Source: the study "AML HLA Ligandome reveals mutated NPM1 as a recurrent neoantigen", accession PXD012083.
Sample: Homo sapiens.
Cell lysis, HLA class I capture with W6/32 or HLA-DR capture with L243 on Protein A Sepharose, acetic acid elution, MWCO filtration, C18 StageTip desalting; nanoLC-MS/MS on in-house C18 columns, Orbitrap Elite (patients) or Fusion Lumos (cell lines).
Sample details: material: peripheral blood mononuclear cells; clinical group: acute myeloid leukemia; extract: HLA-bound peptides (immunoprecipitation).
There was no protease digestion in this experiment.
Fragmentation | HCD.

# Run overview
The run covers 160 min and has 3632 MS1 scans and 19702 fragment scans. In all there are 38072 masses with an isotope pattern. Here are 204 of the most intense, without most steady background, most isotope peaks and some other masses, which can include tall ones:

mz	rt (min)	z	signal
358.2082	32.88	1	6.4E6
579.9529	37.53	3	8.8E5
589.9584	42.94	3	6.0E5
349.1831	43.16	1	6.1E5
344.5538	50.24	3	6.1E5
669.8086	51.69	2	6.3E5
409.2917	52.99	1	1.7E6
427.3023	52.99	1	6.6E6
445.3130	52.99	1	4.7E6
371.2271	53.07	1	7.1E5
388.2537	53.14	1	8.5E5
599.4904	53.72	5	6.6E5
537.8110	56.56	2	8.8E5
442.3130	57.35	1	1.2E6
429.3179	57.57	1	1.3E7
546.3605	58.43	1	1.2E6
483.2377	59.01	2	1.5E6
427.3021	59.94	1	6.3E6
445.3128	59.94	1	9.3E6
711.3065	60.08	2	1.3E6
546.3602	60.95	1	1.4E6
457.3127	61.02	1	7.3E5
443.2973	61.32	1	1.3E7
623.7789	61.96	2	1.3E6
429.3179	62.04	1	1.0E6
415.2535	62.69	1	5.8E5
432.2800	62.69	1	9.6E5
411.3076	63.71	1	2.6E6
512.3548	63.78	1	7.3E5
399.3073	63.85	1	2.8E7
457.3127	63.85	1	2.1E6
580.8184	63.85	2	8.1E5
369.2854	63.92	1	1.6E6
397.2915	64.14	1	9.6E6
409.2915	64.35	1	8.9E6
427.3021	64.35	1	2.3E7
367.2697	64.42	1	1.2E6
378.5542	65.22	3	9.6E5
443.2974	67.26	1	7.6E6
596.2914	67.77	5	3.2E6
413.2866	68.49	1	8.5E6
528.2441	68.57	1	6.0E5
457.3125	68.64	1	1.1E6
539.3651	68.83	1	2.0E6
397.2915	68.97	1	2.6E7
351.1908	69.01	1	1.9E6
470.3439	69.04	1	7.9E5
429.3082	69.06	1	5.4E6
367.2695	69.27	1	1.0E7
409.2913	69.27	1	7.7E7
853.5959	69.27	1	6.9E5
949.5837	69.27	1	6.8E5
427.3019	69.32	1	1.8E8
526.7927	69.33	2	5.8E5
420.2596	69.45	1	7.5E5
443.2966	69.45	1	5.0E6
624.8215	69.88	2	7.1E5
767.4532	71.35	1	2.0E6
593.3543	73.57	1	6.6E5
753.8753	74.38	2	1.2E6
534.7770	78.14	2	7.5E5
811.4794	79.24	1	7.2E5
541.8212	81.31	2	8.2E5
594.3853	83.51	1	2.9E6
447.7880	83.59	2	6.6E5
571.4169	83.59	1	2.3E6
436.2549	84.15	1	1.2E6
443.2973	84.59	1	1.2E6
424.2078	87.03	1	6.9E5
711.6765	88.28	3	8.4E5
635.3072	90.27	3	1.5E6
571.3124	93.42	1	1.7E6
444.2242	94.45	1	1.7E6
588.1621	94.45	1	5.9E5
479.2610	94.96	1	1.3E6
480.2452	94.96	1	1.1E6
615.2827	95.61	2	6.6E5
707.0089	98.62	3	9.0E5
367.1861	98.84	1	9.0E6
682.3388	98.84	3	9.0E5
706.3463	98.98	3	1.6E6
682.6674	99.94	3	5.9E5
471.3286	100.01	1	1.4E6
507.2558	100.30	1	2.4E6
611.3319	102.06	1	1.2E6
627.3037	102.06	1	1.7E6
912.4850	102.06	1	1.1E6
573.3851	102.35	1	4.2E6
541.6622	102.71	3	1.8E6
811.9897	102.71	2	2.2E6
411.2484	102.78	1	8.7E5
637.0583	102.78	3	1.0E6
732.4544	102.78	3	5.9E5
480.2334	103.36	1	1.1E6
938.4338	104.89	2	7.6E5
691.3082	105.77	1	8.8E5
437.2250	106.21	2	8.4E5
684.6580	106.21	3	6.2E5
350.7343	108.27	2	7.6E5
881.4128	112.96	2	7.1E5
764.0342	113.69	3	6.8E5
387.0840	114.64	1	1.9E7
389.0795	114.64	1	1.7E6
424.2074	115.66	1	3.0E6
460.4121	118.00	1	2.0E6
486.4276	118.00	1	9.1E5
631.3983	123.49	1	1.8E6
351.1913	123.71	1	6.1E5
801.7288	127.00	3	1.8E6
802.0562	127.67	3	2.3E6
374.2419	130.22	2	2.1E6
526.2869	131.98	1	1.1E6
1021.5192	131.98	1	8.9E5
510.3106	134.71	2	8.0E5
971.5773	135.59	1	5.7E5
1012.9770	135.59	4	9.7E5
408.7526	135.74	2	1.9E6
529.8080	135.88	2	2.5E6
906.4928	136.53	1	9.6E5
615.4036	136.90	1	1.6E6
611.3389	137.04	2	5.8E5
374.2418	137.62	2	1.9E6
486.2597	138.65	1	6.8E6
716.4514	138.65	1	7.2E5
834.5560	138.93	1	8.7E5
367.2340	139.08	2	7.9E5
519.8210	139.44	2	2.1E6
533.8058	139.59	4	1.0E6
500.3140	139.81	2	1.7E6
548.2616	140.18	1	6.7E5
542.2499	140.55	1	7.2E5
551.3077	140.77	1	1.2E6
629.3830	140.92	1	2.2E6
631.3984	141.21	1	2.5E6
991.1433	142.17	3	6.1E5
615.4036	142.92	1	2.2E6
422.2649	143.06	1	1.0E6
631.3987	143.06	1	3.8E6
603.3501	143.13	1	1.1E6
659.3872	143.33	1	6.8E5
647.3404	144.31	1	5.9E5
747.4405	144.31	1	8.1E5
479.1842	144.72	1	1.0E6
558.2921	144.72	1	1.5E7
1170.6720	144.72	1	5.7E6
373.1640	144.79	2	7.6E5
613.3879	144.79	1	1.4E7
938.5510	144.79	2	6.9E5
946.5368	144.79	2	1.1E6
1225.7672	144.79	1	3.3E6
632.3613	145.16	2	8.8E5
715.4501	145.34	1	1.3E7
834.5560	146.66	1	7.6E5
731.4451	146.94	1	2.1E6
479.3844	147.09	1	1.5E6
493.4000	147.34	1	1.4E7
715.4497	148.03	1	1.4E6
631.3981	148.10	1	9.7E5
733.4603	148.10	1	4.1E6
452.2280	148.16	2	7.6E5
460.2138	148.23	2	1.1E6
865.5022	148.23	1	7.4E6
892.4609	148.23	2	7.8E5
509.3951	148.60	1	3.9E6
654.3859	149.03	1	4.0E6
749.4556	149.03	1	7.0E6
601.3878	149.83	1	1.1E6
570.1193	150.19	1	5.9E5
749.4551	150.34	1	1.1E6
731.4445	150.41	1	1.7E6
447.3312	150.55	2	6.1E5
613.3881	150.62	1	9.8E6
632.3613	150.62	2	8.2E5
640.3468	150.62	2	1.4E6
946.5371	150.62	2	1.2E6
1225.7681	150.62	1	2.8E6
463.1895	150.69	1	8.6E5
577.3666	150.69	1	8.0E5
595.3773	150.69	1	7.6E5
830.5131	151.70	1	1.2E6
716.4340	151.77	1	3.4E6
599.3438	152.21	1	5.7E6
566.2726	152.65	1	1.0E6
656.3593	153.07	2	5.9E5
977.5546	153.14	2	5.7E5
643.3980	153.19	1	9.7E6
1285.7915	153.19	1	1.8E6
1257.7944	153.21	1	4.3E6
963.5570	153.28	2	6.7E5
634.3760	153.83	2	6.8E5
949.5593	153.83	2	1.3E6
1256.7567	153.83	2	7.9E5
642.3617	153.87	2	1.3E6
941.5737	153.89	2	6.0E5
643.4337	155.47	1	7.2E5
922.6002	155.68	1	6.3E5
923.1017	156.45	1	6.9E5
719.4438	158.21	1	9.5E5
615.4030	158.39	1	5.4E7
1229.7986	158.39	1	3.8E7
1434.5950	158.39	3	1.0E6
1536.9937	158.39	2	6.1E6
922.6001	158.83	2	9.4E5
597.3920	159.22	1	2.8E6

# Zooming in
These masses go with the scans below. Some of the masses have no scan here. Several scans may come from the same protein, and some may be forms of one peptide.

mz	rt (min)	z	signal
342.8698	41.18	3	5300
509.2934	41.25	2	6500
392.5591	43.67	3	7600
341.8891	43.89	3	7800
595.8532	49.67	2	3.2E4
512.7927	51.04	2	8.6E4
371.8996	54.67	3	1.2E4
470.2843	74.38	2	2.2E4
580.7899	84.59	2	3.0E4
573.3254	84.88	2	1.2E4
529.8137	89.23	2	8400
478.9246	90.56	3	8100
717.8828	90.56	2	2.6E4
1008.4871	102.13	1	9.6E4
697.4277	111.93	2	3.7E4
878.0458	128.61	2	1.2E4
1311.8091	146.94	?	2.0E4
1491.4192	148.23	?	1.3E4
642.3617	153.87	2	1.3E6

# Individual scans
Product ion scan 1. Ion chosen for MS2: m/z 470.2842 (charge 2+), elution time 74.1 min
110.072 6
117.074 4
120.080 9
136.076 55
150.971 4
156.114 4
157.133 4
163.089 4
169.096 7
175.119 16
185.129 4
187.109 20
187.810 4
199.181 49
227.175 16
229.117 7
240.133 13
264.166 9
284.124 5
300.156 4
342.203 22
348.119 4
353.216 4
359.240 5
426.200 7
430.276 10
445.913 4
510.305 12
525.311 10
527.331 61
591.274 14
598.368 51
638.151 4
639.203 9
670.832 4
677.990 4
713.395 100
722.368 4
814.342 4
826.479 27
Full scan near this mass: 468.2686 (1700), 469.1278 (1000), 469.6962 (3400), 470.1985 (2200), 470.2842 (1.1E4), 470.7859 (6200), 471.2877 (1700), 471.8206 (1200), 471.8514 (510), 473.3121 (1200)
Top candidate: LLEGPALAR
Reliability: 99%
Source protein: Protein PML (PML, P29590)
Assigned peaks: y7 = 713.395 | y5 = 527.331 | a2 = 199.181 | y8 = 826.479 | y1 = 175.119 | b2 = 227.175 | y5-NH3 = 510.305 | y4 = 430.276 | y5++ = 264.166 | int PA = 169.096 | int EGP = 284.124 | y3 = 359.240 | int LEG = 300.156 | int PALA = 353.216 | int AL-CO = 157.133 | int AL = 185.129

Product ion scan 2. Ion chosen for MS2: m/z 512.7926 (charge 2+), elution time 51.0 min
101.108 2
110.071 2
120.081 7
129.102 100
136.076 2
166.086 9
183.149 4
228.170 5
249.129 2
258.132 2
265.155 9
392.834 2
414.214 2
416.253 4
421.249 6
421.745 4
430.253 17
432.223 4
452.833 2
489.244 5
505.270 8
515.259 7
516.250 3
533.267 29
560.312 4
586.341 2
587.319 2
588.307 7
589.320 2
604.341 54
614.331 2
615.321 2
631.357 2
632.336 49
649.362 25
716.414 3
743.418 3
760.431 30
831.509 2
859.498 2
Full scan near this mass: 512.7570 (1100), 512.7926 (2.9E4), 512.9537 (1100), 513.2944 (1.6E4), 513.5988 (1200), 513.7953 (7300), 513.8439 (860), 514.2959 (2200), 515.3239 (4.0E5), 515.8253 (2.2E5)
Top candidate: RSSTTVKVF
Reliability: 99%
Source protein: T-cell surface protein tactile (CD96, P40200)
Assigned peaks: a6 = 604.341 | b6 = 632.336 | b7 = 760.431 | b5 = 533.267 | b8++ = 430.253 | y2 = 265.155 | y1 = 166.086 | a5 = 505.270 | imm. F = 120.081 | b5-H2O = 515.259 | b8-H2O++ = 421.249 | int VK = 228.170 | b4 = 432.223 | imm. K = 101.108 | b4-H2O = 414.214 | a8 = 831.509 | b6-H2O = 614.331 | b5-H2O++ = 258.132 | b8 = 859.498

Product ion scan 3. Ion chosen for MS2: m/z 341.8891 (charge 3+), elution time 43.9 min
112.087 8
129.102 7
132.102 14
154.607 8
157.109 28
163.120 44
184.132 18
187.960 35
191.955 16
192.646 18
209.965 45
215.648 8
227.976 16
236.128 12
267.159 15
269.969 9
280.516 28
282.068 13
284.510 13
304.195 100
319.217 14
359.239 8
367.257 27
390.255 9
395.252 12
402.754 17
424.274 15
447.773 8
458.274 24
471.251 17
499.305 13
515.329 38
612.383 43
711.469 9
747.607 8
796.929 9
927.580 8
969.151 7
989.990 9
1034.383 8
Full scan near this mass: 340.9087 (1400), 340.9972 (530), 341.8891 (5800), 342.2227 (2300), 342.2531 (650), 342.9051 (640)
Top candidate: RRVPGVRAL
Reliability: 95%
Source protein: Taperin (TPRN, Q4KMQ1)
Assigned peaks: y6 = 612.383 | y5 = 515.329 | b2++ = 157.109 | b7-NH3++ = 402.754 | y1 = 132.102 | b3-NH3 = 395.252 | y3 = 359.239 | imm. R-NH3 = 112.087

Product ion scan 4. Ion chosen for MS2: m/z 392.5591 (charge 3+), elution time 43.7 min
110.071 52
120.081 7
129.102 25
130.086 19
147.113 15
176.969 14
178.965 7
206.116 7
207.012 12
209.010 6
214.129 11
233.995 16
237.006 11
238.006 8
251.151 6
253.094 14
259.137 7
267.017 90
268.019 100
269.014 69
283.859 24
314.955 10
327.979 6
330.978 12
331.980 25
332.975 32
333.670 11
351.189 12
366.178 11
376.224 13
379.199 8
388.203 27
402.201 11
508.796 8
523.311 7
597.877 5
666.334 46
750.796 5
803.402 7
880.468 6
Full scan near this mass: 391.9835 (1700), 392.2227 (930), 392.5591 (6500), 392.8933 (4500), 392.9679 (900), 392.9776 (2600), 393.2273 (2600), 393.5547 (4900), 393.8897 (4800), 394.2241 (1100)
Top candidate: GRHSLDHLLK
Reliability: 99%
Source protein: Exosome complex component 10 (EXOSC10, Q01780)
Assigned peaks: imm. H = 110.071 | b6 = 666.334 | y1-H2O = 129.102 | y1-NH3 = 130.086 | y1 = 147.113 | b3 = 351.189 | b2 = 214.129 | int LDH = 366.178 | b7++ = 402.201 | b6++ = 333.670

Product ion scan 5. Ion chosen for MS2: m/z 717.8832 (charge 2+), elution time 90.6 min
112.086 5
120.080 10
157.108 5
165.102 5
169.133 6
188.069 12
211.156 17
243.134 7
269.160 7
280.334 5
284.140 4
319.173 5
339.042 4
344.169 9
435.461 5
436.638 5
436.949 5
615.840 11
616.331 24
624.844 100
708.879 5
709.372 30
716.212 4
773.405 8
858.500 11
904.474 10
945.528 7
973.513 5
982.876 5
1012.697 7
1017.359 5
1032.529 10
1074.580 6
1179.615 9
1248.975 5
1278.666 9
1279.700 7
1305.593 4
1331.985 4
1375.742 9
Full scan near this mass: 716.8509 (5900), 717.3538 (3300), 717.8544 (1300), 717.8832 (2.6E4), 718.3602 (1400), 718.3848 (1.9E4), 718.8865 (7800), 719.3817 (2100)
Top candidate: RVFQGQGLSTRW
Reliability: 99%
Source protein: Adhesion G protein-coupled receptor E5 (ADGRE5, P48960)
Assigned peaks: parent-NH3++ = 709.372 | b11++ = 615.840 | y9 = 1032.529 | imm. F = 120.080 | y8 = 904.474 | y10 = 1179.615 | y2-NH3 = 344.169 | y11 = 1278.666 | b7 = 773.405 | a9 = 945.528 | b10 = 1074.580 | b9 = 973.513 | imm. R-NH3 = 112.086 | parent-H2O++ = 708.879

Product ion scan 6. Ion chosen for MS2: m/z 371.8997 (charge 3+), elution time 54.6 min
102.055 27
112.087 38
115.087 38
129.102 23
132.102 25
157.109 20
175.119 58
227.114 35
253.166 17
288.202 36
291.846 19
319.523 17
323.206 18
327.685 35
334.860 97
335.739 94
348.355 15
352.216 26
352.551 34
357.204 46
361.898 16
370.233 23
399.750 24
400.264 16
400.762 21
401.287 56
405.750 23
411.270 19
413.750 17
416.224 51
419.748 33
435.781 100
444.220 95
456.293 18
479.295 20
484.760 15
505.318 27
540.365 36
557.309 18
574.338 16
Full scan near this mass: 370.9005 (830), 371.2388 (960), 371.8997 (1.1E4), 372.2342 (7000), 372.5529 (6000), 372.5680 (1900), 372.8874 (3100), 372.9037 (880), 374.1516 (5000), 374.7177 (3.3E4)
Top candidate: SRAELRLLR
Reliability: 99%
Source protein: Transforming growth factor beta-1 proprotein (TGFB1, P01137)
Assigned peaks: y7++ = 435.781 | b4 = 444.220 | y5++ = 335.739 | y1 = 175.119 | y3 = 401.287 | a4 = 416.224 | b6++ = 357.204 | imm. R-NH3 = 112.087 | y2 = 288.202 | y4-NH3 = 540.365 | b2-NH3 = 227.114 | imm. E = 102.055 | y8-NH3++ = 505.318 | y1-H2O = 157.109 | b5 = 557.309 | b7++ = 413.750 | y6++ = 400.264

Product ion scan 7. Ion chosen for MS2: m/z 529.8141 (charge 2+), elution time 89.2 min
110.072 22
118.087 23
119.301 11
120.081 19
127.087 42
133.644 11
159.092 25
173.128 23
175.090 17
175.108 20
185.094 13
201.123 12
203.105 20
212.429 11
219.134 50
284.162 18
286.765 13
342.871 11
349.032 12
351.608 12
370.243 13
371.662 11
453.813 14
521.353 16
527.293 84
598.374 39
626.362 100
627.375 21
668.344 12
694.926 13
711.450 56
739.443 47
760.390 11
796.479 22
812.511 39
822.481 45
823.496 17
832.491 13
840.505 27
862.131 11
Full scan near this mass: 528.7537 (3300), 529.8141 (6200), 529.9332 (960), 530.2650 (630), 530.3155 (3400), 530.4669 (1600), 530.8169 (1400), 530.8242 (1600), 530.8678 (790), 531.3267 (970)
Top candidate: RQIEVLTTV
Reliability: 95%
Source protein: Protein ITPRID2 (ITPRID2, P28290)
Assigned peaks: b5 = 626.362 | b4 = 527.293 | a6 = 711.450 | y2 = 219.134 | b6 = 739.443 | b7-H2O = 822.481 | b7 = 840.505 | y1 = 118.087 | y2-H2O = 201.123

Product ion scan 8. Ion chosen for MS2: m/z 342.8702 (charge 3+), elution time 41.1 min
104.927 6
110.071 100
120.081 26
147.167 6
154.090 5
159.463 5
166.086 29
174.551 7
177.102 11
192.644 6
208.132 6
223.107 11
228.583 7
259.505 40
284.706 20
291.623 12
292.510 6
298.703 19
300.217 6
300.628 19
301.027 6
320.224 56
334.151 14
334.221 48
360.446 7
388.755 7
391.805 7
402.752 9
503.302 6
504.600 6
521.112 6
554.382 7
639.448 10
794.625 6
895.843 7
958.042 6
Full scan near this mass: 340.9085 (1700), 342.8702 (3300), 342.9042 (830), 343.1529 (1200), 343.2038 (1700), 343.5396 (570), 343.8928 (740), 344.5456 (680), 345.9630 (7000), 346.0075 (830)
Top candidate: RRVIAAHGF
Reliability: 98%
Source protein: UDP-GalNAc:beta-1,3-N-acetylgalactosaminyltransferase 1 (B3GALNT1, O75752)
Assigned peaks: imm. H = 110.071 | b6++ = 334.221 | y1 = 166.086 | imm. F = 120.081 | b5++ = 298.703 | y2 = 223.107 | b7++ = 402.752

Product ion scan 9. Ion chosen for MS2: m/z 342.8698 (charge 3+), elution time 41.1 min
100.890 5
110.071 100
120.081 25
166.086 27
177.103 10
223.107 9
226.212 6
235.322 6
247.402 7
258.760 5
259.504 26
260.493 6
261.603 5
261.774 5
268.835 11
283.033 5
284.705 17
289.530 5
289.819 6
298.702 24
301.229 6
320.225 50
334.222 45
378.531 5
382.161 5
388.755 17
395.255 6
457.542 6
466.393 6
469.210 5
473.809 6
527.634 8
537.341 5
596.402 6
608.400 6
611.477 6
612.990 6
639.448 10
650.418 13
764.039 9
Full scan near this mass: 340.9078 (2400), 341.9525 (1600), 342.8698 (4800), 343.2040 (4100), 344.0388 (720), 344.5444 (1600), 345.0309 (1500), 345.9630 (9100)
The same precursor as scan 8 and at about the same time. Recurring here: that scan's b5++, b6++, y1 and y2.
Top candidate: RRVIAAHGF
Reliability: 99%
Source protein: UDP-GalNAc:beta-1,3-N-acetylgalactosaminyltransferase 1 (B3GALNT1, O75752)
Assigned peaks: imm. H = 110.071 | b6++ = 334.222 | y1 = 166.086 | imm. F = 120.081 | b5++ = 298.702 | y2 = 223.107 | b3-NH3 = 395.255 | b5 = 596.402

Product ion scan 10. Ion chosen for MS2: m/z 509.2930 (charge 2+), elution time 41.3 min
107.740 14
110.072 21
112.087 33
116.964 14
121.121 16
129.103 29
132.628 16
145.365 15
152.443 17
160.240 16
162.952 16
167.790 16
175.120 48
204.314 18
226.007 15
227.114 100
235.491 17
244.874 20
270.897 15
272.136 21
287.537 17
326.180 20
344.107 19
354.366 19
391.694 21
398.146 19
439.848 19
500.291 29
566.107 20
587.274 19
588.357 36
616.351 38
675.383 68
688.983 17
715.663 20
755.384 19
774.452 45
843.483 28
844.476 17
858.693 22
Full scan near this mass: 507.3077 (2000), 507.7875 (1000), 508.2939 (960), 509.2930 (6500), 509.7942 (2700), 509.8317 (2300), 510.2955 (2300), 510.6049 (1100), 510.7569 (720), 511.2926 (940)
Top candidate: SRVSSVLNR
Reliability: 99%
Source protein: Nuclear receptor 2C2-associated protein (NR2C2AP, Q86WQ0)
Assigned peaks: b2-NH3 = 227.114 | y6 = 675.383 | y1 = 175.120 | y7 = 774.452 | b6 = 616.351 | y5 = 588.357 | imm. R-NH3 = 112.087 | parent-H2O++ = 500.291 | b8 = 843.483 | y2-NH3 = 272.136 | b3-NH3 = 326.180

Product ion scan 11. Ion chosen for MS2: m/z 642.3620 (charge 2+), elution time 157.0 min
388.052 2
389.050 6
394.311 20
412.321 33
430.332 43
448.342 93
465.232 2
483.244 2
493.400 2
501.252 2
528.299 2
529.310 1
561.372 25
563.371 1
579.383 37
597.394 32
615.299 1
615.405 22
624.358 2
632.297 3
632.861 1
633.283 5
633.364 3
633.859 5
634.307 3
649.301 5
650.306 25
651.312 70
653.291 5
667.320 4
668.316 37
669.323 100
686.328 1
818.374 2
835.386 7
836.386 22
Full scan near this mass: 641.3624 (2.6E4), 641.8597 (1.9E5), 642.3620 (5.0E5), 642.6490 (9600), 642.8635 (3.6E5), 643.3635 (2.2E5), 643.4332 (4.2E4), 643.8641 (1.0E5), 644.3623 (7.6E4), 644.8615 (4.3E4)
Top candidate: not identified

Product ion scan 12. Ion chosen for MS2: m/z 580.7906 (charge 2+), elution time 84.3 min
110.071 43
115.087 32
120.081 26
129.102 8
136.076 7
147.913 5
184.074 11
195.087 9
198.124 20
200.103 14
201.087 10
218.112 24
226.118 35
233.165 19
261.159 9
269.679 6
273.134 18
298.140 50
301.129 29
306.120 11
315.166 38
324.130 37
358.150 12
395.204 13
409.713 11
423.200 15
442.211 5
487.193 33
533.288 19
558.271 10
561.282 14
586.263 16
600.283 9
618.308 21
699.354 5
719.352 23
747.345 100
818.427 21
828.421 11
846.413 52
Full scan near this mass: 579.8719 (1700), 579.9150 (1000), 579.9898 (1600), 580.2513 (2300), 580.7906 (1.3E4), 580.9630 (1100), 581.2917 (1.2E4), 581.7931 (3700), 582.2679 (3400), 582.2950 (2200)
Top candidate: FIYHGEVPQA
Reliability: 98%
Source protein: MHC class II transactivator (CIITA, P33076)
Assigned peaks: b6 = 747.345 | b7 = 846.413 | y3-NH3 = 298.140 | imm. H = 110.071 | y3 = 315.166 | int HGE = 324.130 | int PQ = 226.118 | int YHGE = 487.193 | int YH = 301.129 | imm. F = 120.081 | y2 = 218.112 | y7-H2O = 719.352 | b5 = 618.308 | int PQ-CO = 198.124 | a2 = 233.165 | a4 = 533.288 | int YH-CO = 273.134 | int HGEV = 423.200 | y2-H2O = 200.103 | b4 = 561.282 | int YHG = 358.150 | int HGE-H2O = 306.120 | y2-NH3 = 201.087 | int HG = 195.087 | b2 = 261.159 | imm. Y = 136.076

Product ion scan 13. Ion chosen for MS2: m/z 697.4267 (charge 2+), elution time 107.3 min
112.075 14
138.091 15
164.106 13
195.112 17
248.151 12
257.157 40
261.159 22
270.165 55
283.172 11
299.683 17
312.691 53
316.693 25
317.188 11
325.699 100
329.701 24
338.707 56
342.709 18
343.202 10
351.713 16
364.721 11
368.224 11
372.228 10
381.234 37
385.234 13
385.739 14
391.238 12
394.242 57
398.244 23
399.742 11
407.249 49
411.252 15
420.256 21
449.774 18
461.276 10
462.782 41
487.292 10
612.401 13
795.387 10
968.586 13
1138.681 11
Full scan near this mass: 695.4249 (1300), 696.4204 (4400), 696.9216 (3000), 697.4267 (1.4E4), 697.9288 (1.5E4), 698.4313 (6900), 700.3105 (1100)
Top candidate: no confident match

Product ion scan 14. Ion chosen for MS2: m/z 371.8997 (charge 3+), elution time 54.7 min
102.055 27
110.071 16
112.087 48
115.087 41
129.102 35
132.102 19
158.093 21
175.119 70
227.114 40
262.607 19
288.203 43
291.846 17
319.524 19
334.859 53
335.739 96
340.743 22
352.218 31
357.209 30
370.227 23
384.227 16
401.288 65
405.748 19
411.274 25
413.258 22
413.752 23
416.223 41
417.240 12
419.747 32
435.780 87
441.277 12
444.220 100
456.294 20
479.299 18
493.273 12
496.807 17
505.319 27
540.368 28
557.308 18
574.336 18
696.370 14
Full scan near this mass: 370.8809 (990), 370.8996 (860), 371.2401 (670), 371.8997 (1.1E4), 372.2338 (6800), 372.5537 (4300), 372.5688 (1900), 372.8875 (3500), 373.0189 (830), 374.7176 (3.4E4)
The same precursor as scan 6 and at about the same time. Recurring here: scan 6's b5, b6++, b7++, y1, y2, y3, y5++ and y7++.
Top candidate: SRAELRLLR
Reliability: 99%
Source protein: Transforming growth factor beta-1 proprotein (TGFB1, P01137)
Assigned peaks: b4 = 444.220 | y5++ = 335.739 | y7++ = 435.780 | y1 = 175.119 | y3 = 401.288 | imm. R-NH3 = 112.087 | y2 = 288.203 | b2-NH3 = 227.114 | b6++ = 357.209 | y4-NH3 = 540.368 | y8-NH3++ = 505.319 | imm. E = 102.055 | b7++ = 413.752 | b3++ = 158.093 | b5 = 557.308 | b6-NH3 = 696.370

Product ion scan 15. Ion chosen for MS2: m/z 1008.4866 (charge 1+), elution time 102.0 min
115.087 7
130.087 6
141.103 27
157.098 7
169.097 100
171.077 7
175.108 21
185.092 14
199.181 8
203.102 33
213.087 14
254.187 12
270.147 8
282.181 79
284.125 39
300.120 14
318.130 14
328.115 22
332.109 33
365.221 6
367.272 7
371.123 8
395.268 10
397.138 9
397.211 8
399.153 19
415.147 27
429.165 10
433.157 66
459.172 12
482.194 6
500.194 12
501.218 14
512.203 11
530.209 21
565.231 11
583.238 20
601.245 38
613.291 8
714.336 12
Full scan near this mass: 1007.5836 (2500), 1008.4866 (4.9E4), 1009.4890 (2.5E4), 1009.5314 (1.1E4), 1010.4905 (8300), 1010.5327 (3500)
Top candidate: TTDDPALLY
Reliability: 99%
Source protein: Membrane progestin receptor alpha (PAQR7, Q86WK9)
Assigned peaks: int PAL = 282.181 | b4 = 433.157 | int DPA = 284.125 | b6 = 601.245 | b2 = 203.102 | int TDD = 332.109 | b4-H2O = 415.147 | int DDP = 328.115 | b5 = 530.209 | a2 = 175.108 | b6-H2O = 583.238 | int DDPA = 399.153 | b3 = 318.130 | b7 = 714.336 | b5-H2O = 512.203 | int PALL = 395.268 | int TDDP = 429.165 | int DPAL = 397.211

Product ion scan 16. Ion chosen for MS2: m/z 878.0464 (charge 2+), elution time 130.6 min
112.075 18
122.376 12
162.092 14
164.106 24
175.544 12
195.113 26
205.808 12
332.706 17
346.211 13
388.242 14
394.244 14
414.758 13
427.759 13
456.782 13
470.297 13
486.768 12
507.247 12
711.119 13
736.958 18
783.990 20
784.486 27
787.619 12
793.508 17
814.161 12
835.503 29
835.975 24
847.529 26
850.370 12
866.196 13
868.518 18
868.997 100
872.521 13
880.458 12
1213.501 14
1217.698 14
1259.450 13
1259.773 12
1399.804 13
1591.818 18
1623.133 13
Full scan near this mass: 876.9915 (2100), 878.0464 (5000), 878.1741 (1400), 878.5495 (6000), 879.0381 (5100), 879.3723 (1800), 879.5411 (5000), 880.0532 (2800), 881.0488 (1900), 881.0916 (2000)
Top candidate: none found

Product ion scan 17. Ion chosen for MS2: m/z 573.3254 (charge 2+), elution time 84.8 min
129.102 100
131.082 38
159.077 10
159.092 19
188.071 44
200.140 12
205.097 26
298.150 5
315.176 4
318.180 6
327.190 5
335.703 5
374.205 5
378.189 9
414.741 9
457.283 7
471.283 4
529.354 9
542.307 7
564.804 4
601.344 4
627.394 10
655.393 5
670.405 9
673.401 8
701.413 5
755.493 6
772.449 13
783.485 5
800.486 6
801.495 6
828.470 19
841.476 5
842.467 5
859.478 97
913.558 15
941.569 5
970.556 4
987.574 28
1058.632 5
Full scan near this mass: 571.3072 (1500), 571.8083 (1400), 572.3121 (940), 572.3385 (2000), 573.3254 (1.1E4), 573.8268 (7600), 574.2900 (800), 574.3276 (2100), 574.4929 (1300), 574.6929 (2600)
Top candidate: SAKSARLNLW
Reliability: 99%
Source protein: Staphylococcal nuclease domain-containing protein 1 (SND1, Q7KZF4)
Assigned peaks: y7 = 859.478 | a2 = 131.082 | y8 = 987.574 | y1 = 205.097 | b8 = 828.470 | imm. W = 159.092 | a9 = 913.558 | y6 = 772.449 | int AK = 200.140 | b2 = 159.077 | b8++ = 414.741 | y2 = 318.180 | y5 = 701.413 | b4 = 374.205 | y7-NH3 = 842.467 | b9 = 941.569 | y7-H2O = 841.476 | parent-NH3++ = 564.804 | b6 = 601.344 | int SAR = 315.176 | y8-NH3 = 970.556 | b9++ = 471.283

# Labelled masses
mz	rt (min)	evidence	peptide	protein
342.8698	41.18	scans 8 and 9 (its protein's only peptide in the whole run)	RRVIAAHGF	B3GALNT1 (rests on one peptide)
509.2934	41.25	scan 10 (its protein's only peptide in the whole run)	SRVSSVLNR	NR2C2AP (rests on one peptide)
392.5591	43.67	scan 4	GRHSLDHLLK	EXOSC10
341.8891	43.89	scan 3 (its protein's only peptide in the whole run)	RRVPGVRAL	TPRN (rests on one peptide)
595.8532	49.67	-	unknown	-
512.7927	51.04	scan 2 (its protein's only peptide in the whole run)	RSSTTVKVF	CD96 (rests on one peptide)
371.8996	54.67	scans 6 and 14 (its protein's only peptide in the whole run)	SRAELRLLR	TGFB1 (rests on one peptide)
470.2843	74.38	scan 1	LLEGPALAR	PML
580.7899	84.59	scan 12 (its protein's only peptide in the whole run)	FIYHGEVPQA	CIITA (rests on one peptide)
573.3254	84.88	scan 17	SAKSARLNLW	SND1
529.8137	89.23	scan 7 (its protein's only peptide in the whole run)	RQIEVLTTV	ITPRID2 (rests on one peptide)
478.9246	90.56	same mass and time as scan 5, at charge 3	RVFQGQGLSTRW	ADGRE5
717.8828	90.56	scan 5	RVFQGQGLSTRW	ADGRE5
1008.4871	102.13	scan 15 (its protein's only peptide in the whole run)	TTDDPALLY	PAQR7 (rests on one peptide)
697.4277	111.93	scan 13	unknown	-
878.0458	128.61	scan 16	unknown	-
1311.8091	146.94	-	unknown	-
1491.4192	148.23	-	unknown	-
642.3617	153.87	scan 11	unknown	-